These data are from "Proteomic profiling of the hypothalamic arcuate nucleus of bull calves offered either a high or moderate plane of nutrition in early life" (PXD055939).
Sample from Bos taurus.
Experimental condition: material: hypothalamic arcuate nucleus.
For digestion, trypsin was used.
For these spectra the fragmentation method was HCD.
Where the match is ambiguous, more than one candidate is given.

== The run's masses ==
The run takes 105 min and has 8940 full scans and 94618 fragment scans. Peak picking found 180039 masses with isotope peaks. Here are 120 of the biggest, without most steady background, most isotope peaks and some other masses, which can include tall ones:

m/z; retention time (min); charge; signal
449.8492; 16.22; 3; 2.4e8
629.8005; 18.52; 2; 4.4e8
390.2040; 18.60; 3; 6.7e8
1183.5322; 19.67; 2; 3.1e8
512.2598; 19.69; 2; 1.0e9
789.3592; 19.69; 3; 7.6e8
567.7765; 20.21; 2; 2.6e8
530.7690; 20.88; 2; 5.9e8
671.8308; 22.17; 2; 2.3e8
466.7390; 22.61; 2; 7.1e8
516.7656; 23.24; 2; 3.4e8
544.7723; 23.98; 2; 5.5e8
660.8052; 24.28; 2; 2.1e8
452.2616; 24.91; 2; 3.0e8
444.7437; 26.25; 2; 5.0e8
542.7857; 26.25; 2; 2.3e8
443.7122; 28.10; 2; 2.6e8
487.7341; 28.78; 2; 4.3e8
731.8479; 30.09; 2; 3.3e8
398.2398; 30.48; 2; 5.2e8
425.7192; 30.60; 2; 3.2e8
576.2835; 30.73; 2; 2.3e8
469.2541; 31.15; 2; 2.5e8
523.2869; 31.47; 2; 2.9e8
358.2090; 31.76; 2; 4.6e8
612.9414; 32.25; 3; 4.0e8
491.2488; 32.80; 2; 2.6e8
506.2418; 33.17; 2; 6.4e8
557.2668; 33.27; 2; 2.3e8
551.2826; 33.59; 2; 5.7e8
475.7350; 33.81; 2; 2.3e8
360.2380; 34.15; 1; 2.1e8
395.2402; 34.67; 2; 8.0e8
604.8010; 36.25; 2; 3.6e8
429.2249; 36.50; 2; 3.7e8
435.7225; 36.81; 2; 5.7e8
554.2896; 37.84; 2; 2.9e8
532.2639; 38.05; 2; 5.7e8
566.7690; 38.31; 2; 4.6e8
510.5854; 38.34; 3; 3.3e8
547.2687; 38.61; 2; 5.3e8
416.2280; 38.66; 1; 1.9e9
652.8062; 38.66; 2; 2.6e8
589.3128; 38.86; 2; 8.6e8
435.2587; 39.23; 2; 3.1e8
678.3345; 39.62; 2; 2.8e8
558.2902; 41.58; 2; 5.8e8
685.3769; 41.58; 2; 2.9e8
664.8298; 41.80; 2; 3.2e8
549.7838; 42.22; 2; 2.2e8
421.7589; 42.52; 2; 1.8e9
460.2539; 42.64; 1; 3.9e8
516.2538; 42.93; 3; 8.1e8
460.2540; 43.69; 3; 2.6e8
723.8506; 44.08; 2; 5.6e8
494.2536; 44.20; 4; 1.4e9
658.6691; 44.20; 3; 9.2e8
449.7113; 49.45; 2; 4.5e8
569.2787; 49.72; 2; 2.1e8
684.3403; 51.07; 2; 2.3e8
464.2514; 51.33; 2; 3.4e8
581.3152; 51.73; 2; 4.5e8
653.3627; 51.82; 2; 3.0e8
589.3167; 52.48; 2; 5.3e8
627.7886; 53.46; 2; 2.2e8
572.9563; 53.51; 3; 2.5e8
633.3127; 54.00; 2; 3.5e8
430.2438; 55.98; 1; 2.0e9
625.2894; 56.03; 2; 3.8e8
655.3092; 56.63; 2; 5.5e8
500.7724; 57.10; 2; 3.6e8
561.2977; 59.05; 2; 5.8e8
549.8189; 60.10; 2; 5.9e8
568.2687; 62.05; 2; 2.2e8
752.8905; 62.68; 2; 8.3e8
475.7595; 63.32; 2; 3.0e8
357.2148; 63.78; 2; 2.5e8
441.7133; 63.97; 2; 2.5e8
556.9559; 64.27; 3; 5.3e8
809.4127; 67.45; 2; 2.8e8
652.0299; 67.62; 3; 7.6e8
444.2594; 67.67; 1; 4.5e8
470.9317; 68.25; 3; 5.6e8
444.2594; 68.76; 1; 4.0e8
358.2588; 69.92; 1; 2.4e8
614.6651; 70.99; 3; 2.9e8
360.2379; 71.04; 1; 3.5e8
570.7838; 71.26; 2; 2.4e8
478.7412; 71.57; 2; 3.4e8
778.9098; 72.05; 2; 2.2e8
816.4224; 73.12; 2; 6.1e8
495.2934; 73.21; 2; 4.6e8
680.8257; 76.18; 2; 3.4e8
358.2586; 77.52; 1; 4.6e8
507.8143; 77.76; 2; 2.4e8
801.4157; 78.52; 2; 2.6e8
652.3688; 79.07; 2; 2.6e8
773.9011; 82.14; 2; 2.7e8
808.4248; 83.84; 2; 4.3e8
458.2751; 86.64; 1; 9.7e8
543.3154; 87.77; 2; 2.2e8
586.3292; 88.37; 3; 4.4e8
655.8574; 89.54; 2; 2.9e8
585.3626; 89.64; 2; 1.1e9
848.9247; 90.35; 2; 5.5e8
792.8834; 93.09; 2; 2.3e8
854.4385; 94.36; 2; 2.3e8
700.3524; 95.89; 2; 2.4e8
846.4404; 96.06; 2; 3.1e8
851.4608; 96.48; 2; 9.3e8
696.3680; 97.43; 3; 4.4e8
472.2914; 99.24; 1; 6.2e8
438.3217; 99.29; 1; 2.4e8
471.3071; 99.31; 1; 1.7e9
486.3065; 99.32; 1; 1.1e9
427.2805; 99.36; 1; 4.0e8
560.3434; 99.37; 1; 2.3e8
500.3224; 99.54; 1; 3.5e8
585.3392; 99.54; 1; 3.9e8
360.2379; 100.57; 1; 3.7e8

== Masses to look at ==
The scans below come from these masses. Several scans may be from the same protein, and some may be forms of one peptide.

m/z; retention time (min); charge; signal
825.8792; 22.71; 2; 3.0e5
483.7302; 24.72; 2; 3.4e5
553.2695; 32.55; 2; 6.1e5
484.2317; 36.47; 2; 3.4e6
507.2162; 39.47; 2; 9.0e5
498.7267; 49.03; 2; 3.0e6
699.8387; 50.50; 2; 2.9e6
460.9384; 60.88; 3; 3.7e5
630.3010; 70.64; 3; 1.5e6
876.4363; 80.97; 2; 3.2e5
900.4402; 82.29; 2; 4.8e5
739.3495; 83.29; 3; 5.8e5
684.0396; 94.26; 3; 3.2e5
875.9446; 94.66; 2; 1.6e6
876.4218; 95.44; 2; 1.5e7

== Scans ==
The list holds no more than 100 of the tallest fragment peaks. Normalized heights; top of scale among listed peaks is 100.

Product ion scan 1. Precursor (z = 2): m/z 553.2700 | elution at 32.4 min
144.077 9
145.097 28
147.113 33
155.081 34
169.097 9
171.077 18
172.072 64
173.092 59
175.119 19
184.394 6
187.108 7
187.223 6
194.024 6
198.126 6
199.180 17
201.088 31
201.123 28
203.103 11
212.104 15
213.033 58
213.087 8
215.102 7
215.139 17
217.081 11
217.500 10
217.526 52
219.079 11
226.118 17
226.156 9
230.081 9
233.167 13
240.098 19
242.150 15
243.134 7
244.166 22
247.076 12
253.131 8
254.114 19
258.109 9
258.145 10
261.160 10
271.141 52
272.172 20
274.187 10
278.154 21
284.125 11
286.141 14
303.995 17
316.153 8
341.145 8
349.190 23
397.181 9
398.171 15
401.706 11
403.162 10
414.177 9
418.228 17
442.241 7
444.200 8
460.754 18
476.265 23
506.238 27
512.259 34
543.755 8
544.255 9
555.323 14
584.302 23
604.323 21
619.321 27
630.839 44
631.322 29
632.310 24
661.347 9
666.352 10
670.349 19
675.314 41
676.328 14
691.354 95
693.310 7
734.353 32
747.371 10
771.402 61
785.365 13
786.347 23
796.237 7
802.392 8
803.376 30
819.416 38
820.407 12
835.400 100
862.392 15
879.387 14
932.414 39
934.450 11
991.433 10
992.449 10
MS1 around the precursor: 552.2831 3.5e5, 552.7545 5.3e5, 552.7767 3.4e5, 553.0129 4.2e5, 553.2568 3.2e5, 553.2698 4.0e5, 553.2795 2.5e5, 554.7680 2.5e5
Top hit: NGVTDLSM[+15.9949]PR [0.99]
What each peak is: 175.12 y1+, 272.17 y2+, 506.24 y4+, 619.32 y5+, 734.35 y6+, 835.40 y7+, 172.07 b2+, 271.14 b3+, 442.24 y4-CH4SO+, 555.32 y5-CH4SO+, 670.35 y6-CH4SO+, 771.40 y7-CH4SO+, 253.13 b3-H2O+, 254.11 b3-NH3+, 144.08 a2+, 258.15 internal GVT, 316.15 internal VTD

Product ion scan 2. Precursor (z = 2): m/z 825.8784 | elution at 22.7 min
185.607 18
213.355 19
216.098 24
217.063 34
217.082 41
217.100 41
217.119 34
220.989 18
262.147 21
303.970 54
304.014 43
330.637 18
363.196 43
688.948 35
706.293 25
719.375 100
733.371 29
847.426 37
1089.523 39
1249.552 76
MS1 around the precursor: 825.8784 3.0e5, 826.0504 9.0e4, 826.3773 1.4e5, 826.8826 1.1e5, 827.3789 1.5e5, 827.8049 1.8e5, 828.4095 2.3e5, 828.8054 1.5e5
Top hit: TNSVC[+57.0215]NQNQEITSR [0.99]
What each peak is: 262.15 y2+, 363.20 y3+, 733.37 y6+, 847.43 y7+, 1089.52 y9+, 1249.55 y10+, 216.10 b2+

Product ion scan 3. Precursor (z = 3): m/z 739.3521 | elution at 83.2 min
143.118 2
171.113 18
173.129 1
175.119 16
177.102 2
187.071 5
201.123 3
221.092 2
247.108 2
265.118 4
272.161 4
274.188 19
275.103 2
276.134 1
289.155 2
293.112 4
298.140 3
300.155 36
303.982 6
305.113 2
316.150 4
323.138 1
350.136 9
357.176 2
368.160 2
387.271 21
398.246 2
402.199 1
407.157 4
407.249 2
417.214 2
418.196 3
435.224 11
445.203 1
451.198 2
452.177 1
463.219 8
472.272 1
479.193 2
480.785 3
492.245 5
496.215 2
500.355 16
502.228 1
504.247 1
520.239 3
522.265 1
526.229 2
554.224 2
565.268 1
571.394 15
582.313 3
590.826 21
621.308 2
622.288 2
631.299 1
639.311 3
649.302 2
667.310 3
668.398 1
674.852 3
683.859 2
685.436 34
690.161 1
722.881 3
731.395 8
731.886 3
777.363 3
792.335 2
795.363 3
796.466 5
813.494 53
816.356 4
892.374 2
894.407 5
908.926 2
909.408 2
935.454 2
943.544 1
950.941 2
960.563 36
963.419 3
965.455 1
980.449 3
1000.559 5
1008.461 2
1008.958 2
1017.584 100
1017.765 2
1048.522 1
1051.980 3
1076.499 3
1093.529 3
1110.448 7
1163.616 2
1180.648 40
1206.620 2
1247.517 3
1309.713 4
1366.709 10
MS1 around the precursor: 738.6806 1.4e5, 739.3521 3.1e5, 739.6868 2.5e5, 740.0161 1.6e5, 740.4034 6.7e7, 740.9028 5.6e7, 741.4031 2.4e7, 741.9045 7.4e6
Top hit: ISDLGVAEALHPFAEDDTC[+57.0215]R [0.90]
What each peak is: 175.12 y1+, 1110.45 y9+, 1247.52 y10+, 816.36 y14++, 894.41 y16++, 950.94 y17++, 1008.46 y18++, 1051.98 y19++, 201.12 b2+, 316.15 b3+, 298.14 b3-H2O+, 173.13 a2+, 1008.96 y18++ iso1

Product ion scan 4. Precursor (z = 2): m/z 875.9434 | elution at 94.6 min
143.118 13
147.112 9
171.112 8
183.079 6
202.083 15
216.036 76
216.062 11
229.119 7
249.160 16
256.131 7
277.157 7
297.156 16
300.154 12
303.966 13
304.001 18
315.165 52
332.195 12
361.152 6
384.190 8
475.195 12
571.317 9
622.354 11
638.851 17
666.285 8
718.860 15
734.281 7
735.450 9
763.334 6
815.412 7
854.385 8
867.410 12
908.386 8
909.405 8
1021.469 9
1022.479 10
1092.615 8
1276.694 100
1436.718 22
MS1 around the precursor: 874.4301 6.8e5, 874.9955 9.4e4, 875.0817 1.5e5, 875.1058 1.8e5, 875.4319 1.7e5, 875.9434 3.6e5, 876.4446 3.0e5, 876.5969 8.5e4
Top hit: NSLC[+57.0215]PSSGNVITNLFK [0.90]
What each peak is: 147.11 y1+, 622.35 y5+, 735.45 y6+, 1092.62 y10+, 1276.69 y12+, 638.85 y12++, 1436.72 y13+, 718.86 y13++, 202.08 b2+, 315.17 b3+, 475.20 b4+, 277.16 y2-NH3+, 297.16 b3-H2O+, 361.15 internal SLC[+57.0215]

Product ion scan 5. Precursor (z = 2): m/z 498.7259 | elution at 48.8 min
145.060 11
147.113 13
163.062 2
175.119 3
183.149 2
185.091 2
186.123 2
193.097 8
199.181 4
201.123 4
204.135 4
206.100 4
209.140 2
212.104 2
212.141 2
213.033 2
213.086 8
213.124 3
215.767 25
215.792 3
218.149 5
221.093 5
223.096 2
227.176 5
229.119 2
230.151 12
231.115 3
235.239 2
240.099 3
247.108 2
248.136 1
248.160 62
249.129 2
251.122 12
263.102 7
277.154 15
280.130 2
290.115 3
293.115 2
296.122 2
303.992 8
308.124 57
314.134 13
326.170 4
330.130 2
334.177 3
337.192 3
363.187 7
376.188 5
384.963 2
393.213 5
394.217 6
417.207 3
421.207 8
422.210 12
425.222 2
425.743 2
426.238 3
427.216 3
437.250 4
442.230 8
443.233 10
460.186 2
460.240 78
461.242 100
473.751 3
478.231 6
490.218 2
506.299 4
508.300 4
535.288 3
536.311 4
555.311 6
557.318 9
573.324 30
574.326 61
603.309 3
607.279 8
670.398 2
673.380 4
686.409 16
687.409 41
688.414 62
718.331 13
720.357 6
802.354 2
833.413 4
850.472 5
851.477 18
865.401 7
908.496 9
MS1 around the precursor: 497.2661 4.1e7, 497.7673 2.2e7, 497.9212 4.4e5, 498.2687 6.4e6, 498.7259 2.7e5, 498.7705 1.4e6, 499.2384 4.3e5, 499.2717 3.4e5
Top hit: MFDLNGDGK [0.90]
What each peak is: 147.11 y1+, 204.14 y2+, 376.19 y4+, 490.22 y5+, 603.31 y6+, 718.33 y7+, 865.40 y8+, 186.12 y2-H2O+, 251.12 a2+
Apparently also in the isolation window: SGYLLPDTK (2+, m/z 497.27): 145.06 b2+, 248.16 y2+, 308.12 b3+, 363.19 y3+, 421.21 b4+, 460.24 y4+, 573.32 y5+, 686.41 y6+

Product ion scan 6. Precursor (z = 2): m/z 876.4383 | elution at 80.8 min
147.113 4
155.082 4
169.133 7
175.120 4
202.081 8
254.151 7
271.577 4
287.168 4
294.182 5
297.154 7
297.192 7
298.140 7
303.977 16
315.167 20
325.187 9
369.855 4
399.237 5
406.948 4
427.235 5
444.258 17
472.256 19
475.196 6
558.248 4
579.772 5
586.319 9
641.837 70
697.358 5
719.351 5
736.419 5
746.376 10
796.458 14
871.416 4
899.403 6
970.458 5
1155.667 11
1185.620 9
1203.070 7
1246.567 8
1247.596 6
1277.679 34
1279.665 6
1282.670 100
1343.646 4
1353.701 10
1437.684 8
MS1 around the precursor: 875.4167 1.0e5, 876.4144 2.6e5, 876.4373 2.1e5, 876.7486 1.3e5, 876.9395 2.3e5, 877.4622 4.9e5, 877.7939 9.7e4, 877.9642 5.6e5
Against scan 4, this peptide measures about 0.99 Da heavier. The peaks in common include scan 4's b2+, b3+, b4+ and y1+. Shifted by that mass, divided by the ion's charge: scan 4's y12+ to 1277.68, y13+ to 1437.68, y13++ to 719.35.
Top hit: NSLC[+57.0215]PSSGNVITN[+0.9840]LFK [0.65]; NSLC[+57.0215]PSSGN[+0.9840]VITNLFK [0.05]
The fragments leave the site open.
What each peak is, assuming the first: 147.11 y1+, 294.18 y2+, 736.42 y6+, 1277.68 y12+, 1437.68 y13+, 719.35 y13++, 202.08 b2+, 315.17 b3+, 475.20 b4+, 297.15 b3-H2O+, 298.14 b3-NH3+, 287.17 a3+

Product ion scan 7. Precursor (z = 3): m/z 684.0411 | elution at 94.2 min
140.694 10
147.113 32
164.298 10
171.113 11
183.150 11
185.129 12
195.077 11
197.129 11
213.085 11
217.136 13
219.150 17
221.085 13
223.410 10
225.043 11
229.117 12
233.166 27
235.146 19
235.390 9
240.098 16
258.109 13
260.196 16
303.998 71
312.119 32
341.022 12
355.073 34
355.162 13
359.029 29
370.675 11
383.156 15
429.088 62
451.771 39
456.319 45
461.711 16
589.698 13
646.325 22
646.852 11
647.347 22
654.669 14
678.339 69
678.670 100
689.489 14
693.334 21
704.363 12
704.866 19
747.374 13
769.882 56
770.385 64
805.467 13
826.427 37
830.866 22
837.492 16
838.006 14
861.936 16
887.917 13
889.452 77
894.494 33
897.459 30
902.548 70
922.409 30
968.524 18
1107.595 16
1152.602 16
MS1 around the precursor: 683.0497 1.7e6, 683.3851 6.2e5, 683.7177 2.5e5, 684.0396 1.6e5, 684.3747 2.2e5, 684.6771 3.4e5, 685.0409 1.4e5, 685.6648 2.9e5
Top hit: FVQSC[+57.0215]TQAIIPSYVPLVK [0.90]
What each peak is: 147.11 y1+, 456.32 y4+, 451.77 y8++, 922.41 b8+, 219.15 a2+

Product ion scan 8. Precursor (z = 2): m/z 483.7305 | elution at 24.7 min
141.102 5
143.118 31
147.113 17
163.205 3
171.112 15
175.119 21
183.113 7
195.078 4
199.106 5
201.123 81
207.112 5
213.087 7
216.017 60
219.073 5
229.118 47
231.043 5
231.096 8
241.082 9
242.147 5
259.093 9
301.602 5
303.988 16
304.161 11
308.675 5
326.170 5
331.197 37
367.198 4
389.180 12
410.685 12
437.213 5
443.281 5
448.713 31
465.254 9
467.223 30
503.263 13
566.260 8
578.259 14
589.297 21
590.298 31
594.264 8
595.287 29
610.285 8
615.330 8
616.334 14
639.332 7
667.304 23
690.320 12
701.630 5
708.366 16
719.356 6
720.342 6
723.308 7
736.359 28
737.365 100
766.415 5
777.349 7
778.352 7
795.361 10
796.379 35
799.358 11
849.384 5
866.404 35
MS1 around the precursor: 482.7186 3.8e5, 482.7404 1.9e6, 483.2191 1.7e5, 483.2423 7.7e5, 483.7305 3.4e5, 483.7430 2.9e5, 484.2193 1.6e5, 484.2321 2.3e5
Top hit: EEIQYER [0.90]
What each peak is: 175.12 y1+, 304.16 y2+, 467.22 y3+, 595.29 y4+, 708.37 y5+, 259.09 b2+, 578.26 y4-NH3+, 241.08 b2-H2O+, 231.10 a2+

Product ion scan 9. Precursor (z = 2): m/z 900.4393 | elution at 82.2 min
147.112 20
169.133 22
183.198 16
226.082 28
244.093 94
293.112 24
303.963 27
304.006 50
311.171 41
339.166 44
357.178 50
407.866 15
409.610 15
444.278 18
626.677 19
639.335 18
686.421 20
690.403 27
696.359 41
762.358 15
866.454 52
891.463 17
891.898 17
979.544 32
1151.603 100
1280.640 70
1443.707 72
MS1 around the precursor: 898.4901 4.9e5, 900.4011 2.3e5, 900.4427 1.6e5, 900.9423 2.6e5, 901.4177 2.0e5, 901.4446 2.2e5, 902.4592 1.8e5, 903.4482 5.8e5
Top hit: ENIYEGDLGLGSYELK [0.99]
What each peak is: 147.11 y1+, 639.34 y5+, 696.36 y6+, 866.45 y8+, 979.54 y9+, 1151.60 y11+, 1280.64 y12+, 1443.71 y13+, 244.09 b2+, 357.18 b3+, 226.08 b2-H2O+, 339.17 b3-H2O+, 293.11 internal YE

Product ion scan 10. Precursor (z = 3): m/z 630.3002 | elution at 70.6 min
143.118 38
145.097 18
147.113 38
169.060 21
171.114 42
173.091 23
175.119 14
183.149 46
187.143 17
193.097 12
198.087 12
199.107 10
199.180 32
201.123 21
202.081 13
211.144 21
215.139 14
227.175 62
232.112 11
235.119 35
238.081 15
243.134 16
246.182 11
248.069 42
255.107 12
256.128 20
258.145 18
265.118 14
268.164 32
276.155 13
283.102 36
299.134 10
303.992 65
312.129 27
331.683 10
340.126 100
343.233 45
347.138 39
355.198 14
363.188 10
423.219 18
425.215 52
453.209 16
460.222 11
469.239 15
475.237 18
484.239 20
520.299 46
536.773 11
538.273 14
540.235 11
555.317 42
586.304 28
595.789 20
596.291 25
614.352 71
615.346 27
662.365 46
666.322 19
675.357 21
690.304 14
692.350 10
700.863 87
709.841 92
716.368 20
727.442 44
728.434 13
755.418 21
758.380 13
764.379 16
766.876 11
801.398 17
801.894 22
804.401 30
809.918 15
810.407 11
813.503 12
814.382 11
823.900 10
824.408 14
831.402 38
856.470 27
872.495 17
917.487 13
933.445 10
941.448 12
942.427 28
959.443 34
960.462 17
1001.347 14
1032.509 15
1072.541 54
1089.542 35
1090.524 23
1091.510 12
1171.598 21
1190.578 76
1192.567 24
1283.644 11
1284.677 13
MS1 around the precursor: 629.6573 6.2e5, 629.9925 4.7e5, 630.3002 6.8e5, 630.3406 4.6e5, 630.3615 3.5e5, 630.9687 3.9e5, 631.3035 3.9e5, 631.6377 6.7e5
Top hit: EGGGGISC[+57.0215]VLQDGHVFEK [0.99]
What each peak is: 147.11 y1+, 276.16 y2+, 423.22 y3+, 716.37 y6+, 831.40 y7+, 959.44 y8+, 1072.54 y9+, 536.77 y9++, 1171.60 y10+, 586.30 y10++, 666.32 y11++, 709.84 y12++, 258.15 y2-H2O+, 814.38 y7-NH3+, 941.45 y8-H2O+, 942.43 y8-NH3+, 169.06 b2-H2O+, 283.10 b4-H2O+, 340.13 b5-H2O+, 453.21 b6-H2O+, 540.24 b7-H2O+, 347.14 internal SC[+57.0215]V, 460.22 internal ISC[+57.0215]V

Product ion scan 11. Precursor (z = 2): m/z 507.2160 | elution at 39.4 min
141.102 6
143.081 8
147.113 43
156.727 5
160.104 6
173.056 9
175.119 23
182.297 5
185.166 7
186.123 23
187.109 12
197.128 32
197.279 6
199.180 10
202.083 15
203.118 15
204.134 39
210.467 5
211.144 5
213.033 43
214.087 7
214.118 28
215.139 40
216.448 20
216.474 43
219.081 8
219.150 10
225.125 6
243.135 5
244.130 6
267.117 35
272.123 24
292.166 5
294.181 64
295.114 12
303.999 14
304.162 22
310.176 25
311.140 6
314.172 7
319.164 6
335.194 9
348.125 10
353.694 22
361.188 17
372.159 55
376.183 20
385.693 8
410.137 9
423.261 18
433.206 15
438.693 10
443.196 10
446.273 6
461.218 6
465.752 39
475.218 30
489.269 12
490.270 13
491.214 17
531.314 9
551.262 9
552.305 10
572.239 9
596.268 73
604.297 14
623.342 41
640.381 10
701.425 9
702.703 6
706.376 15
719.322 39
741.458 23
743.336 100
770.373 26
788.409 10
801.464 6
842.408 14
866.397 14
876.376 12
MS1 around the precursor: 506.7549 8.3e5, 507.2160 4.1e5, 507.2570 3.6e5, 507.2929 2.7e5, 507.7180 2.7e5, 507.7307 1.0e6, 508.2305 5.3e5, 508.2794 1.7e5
Compared with scan 5, the neutral mass is about 16.98 Da heavier. Shared peaks include scan 5's y1+, y2+ and y4+.
Top hit: M[+15.9949]FDLN[+0.9840]GDGK [0.99]
What each peak is: 147.11 y1+, 204.13 y2+, 319.16 y3+, 376.18 y4+, 491.21 y5+, 604.30 y6+, 719.32 y7+, 866.40 y8+, 295.11 b2+, 410.14 b3+, 186.12 y2-H2O+, 187.11 y2-NH3+, 267.12 a2+, 475.22 precursor-CH4SO++

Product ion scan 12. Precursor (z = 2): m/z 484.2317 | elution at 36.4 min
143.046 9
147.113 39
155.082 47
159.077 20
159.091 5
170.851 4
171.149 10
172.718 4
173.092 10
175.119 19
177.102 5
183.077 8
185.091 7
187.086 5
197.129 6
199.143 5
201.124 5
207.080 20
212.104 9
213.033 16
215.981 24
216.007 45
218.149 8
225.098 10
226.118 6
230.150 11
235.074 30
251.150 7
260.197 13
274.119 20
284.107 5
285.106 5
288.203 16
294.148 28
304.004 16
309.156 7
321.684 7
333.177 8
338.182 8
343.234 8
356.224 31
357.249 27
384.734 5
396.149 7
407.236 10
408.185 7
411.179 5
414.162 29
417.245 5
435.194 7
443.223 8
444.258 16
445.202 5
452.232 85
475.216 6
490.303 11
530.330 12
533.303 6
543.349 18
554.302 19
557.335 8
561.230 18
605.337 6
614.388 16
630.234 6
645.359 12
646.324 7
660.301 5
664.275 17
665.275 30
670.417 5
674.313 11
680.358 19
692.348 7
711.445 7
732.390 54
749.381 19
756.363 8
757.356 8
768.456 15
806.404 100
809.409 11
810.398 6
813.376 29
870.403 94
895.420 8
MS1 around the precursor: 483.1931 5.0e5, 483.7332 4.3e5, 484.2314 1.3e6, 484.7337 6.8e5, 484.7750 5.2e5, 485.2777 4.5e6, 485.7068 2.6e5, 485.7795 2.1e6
Top hit: PGGSDFLM[+15.9949]K [0.99]
What each peak is: 147.11 y1+, 294.15 y2+, 407.24 y3+, 554.30 y4+, 756.36 y6+, 813.38 y7+, 870.40 y8+, 155.08 b2+, 212.10 b3+, 414.16 b5+, 561.23 b6+, 674.31 b7+, 230.15 y2-CH4SO+, 343.23 y3-CH4SO+, 490.30 y4-CH4SO+, 749.38 y7-CH4SO+, 806.40 y8-CH4SO+, 396.15 b5-H2O+, 757.36 b8-CH4SO+, 646.32 a7+, 452.23 precursor-CH4SO++

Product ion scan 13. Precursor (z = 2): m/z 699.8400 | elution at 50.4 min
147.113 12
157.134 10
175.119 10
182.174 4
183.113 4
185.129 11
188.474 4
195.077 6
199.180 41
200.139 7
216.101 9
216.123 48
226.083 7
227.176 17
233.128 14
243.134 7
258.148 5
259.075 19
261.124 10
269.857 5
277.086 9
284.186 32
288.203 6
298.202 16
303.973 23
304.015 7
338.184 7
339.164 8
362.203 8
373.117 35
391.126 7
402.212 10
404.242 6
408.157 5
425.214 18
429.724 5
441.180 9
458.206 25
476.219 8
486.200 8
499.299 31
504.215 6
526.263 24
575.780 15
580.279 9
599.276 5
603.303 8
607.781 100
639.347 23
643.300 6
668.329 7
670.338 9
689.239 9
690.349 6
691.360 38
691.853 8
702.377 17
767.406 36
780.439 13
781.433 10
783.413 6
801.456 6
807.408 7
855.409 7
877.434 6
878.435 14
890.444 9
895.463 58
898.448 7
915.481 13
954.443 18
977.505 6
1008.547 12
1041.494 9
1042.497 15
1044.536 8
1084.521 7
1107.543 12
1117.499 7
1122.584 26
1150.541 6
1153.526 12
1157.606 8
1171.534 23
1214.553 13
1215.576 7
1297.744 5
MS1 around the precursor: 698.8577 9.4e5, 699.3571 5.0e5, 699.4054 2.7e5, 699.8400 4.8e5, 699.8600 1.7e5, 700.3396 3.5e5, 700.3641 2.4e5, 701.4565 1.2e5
Top hit: EM[+15.9949]NIQQLTSYR [0.99]
What each peak is: 175.12 y1+, 338.18 y2+, 425.21 y3+, 526.26 y4+, 639.35 y5+, 767.41 y6+, 895.46 y7+, 1008.55 y8+, 1122.58 y9+, 277.09 b2+, 391.13 b3+, 504.22 b4+, 878.44 y7-NH3+, 259.08 b2-H2O+, 373.12 b3-H2O+, 486.20 b4-H2O+, 855.41 b7-H2O+, 476.22 a4+

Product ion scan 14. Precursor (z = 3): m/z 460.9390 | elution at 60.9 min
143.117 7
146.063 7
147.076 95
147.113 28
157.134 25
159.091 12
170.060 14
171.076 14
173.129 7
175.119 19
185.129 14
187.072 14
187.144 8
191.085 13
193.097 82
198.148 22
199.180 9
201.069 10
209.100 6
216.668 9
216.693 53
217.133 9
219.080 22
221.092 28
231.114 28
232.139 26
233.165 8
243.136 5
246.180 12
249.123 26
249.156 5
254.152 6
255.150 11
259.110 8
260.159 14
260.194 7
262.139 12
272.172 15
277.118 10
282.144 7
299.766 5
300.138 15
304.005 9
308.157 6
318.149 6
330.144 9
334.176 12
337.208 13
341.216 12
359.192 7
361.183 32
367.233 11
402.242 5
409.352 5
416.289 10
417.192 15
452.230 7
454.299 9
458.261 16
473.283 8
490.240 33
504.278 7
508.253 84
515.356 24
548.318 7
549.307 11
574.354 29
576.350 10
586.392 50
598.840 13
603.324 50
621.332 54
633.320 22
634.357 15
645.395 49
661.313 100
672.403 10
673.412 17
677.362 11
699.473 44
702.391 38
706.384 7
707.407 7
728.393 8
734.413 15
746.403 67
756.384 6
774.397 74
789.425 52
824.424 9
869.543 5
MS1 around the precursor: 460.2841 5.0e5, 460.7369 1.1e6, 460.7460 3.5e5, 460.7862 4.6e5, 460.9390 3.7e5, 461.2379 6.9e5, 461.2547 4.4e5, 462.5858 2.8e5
Top hit: LAVGPHVLQYGVK [0.90]
What each peak is: 147.11 y1+, 246.18 y2+, 707.41 y6+, 549.31 y10++, 598.84 y11++, 634.36 y12++, 185.13 b2+, 341.22 b4+, 157.13 a2+
Apparently also in the isolation window: EGLLFEGR (2+, m/z 460.75): 175.12 y1+, 187.07 b2+, 232.14 y2+, 361.18 y3+, 508.25 y4+, 621.33 y5+, 734.41 y6+

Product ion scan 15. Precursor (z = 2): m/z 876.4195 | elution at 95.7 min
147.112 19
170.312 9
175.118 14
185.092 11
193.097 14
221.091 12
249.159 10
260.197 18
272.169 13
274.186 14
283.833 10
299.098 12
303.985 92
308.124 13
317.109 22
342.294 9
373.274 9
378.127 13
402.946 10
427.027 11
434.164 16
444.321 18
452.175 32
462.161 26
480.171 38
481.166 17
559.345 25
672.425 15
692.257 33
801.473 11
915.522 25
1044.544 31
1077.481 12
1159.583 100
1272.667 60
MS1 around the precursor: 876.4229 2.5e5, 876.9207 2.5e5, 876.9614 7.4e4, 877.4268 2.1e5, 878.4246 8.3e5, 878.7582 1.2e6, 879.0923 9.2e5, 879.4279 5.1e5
Top hit: DGSGYIDENELDALLK [0.99]
What each peak is: 147.11 y1+, 260.20 y2+, 373.27 y3+, 444.32 y4+, 559.35 y5+, 672.43 y6+, 801.47 y7+, 915.52 y8+, 1044.54 y9+, 1159.58 y10+, 1272.67 y11+, 317.11 b4+, 480.17 b5+, 299.10 b4-H2O+, 462.16 b5-H2O+, 452.18 a5+, 193.10 internal GY-CO, 221.09 internal GY, 308.12 internal SGY

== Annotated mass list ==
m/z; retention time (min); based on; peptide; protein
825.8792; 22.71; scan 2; TNSVC[+57.0215]NQNQEITSR; MBOAT2
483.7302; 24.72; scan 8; EEIQYER; MBOAT2
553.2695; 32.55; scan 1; NGVTDLSM[+15.9949]PR; OARD1
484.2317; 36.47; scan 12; PGGSDFLM[+15.9949]K; ENSA
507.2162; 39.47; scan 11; M[+15.9949]FDLN[+0.9840]GDGK; CALB2
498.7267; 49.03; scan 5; MFDLNGDGK; CALB2
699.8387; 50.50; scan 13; EM[+15.9949]NIQQLTSYR; CALB2
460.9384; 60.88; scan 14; LAVGPHVLQYGVK; ALG1
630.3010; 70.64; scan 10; EGGGGISC[+57.0215]VLQDGHVFEK; CPOX
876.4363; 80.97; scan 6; NSLC[+57.0215]PSSGNVITN[+0.9840]LFK (uncertain); CD81, if the peptide is right
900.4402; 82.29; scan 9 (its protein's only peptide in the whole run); ENIYEGDLGLGSYELK; SLC9A9 (rests on one peptide)
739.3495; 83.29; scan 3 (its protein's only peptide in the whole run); ISDLGVAEALHPFAEDDTC[+57.0215]R; STK11 (rests on one peptide)
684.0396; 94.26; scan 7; FVQSC[+57.0215]TQAIIPSYVPLVK; CPOX
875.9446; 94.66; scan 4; NSLC[+57.0215]PSSGNVITNLFK; CD81
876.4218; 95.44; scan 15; DGSGYIDENELDALLK; CALB2

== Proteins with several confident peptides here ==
- Scans 2 and 8: 2 peptides of Membrane bound O-acyltransferase domain containing 2 (MBOAT2, A0AAA9TVQ6). These scans cover residues 224-230 and 507-520 of its 526 residues.
- Scans 5, 11, 13 and 15: 3 peptides of Calretinin (CALB2, Q3ZBY3). These scans cover residues 162-170, 210-225 and 234-244 of its 271 residues.
- Scans 7 and 10: 2 peptides of Oxygen-dependent coproporphyrinogen-III oxidase, mitochondrial (CPOX, E1BKY9). These scans cover residues 180-197 and 348-365 of its 449 residues.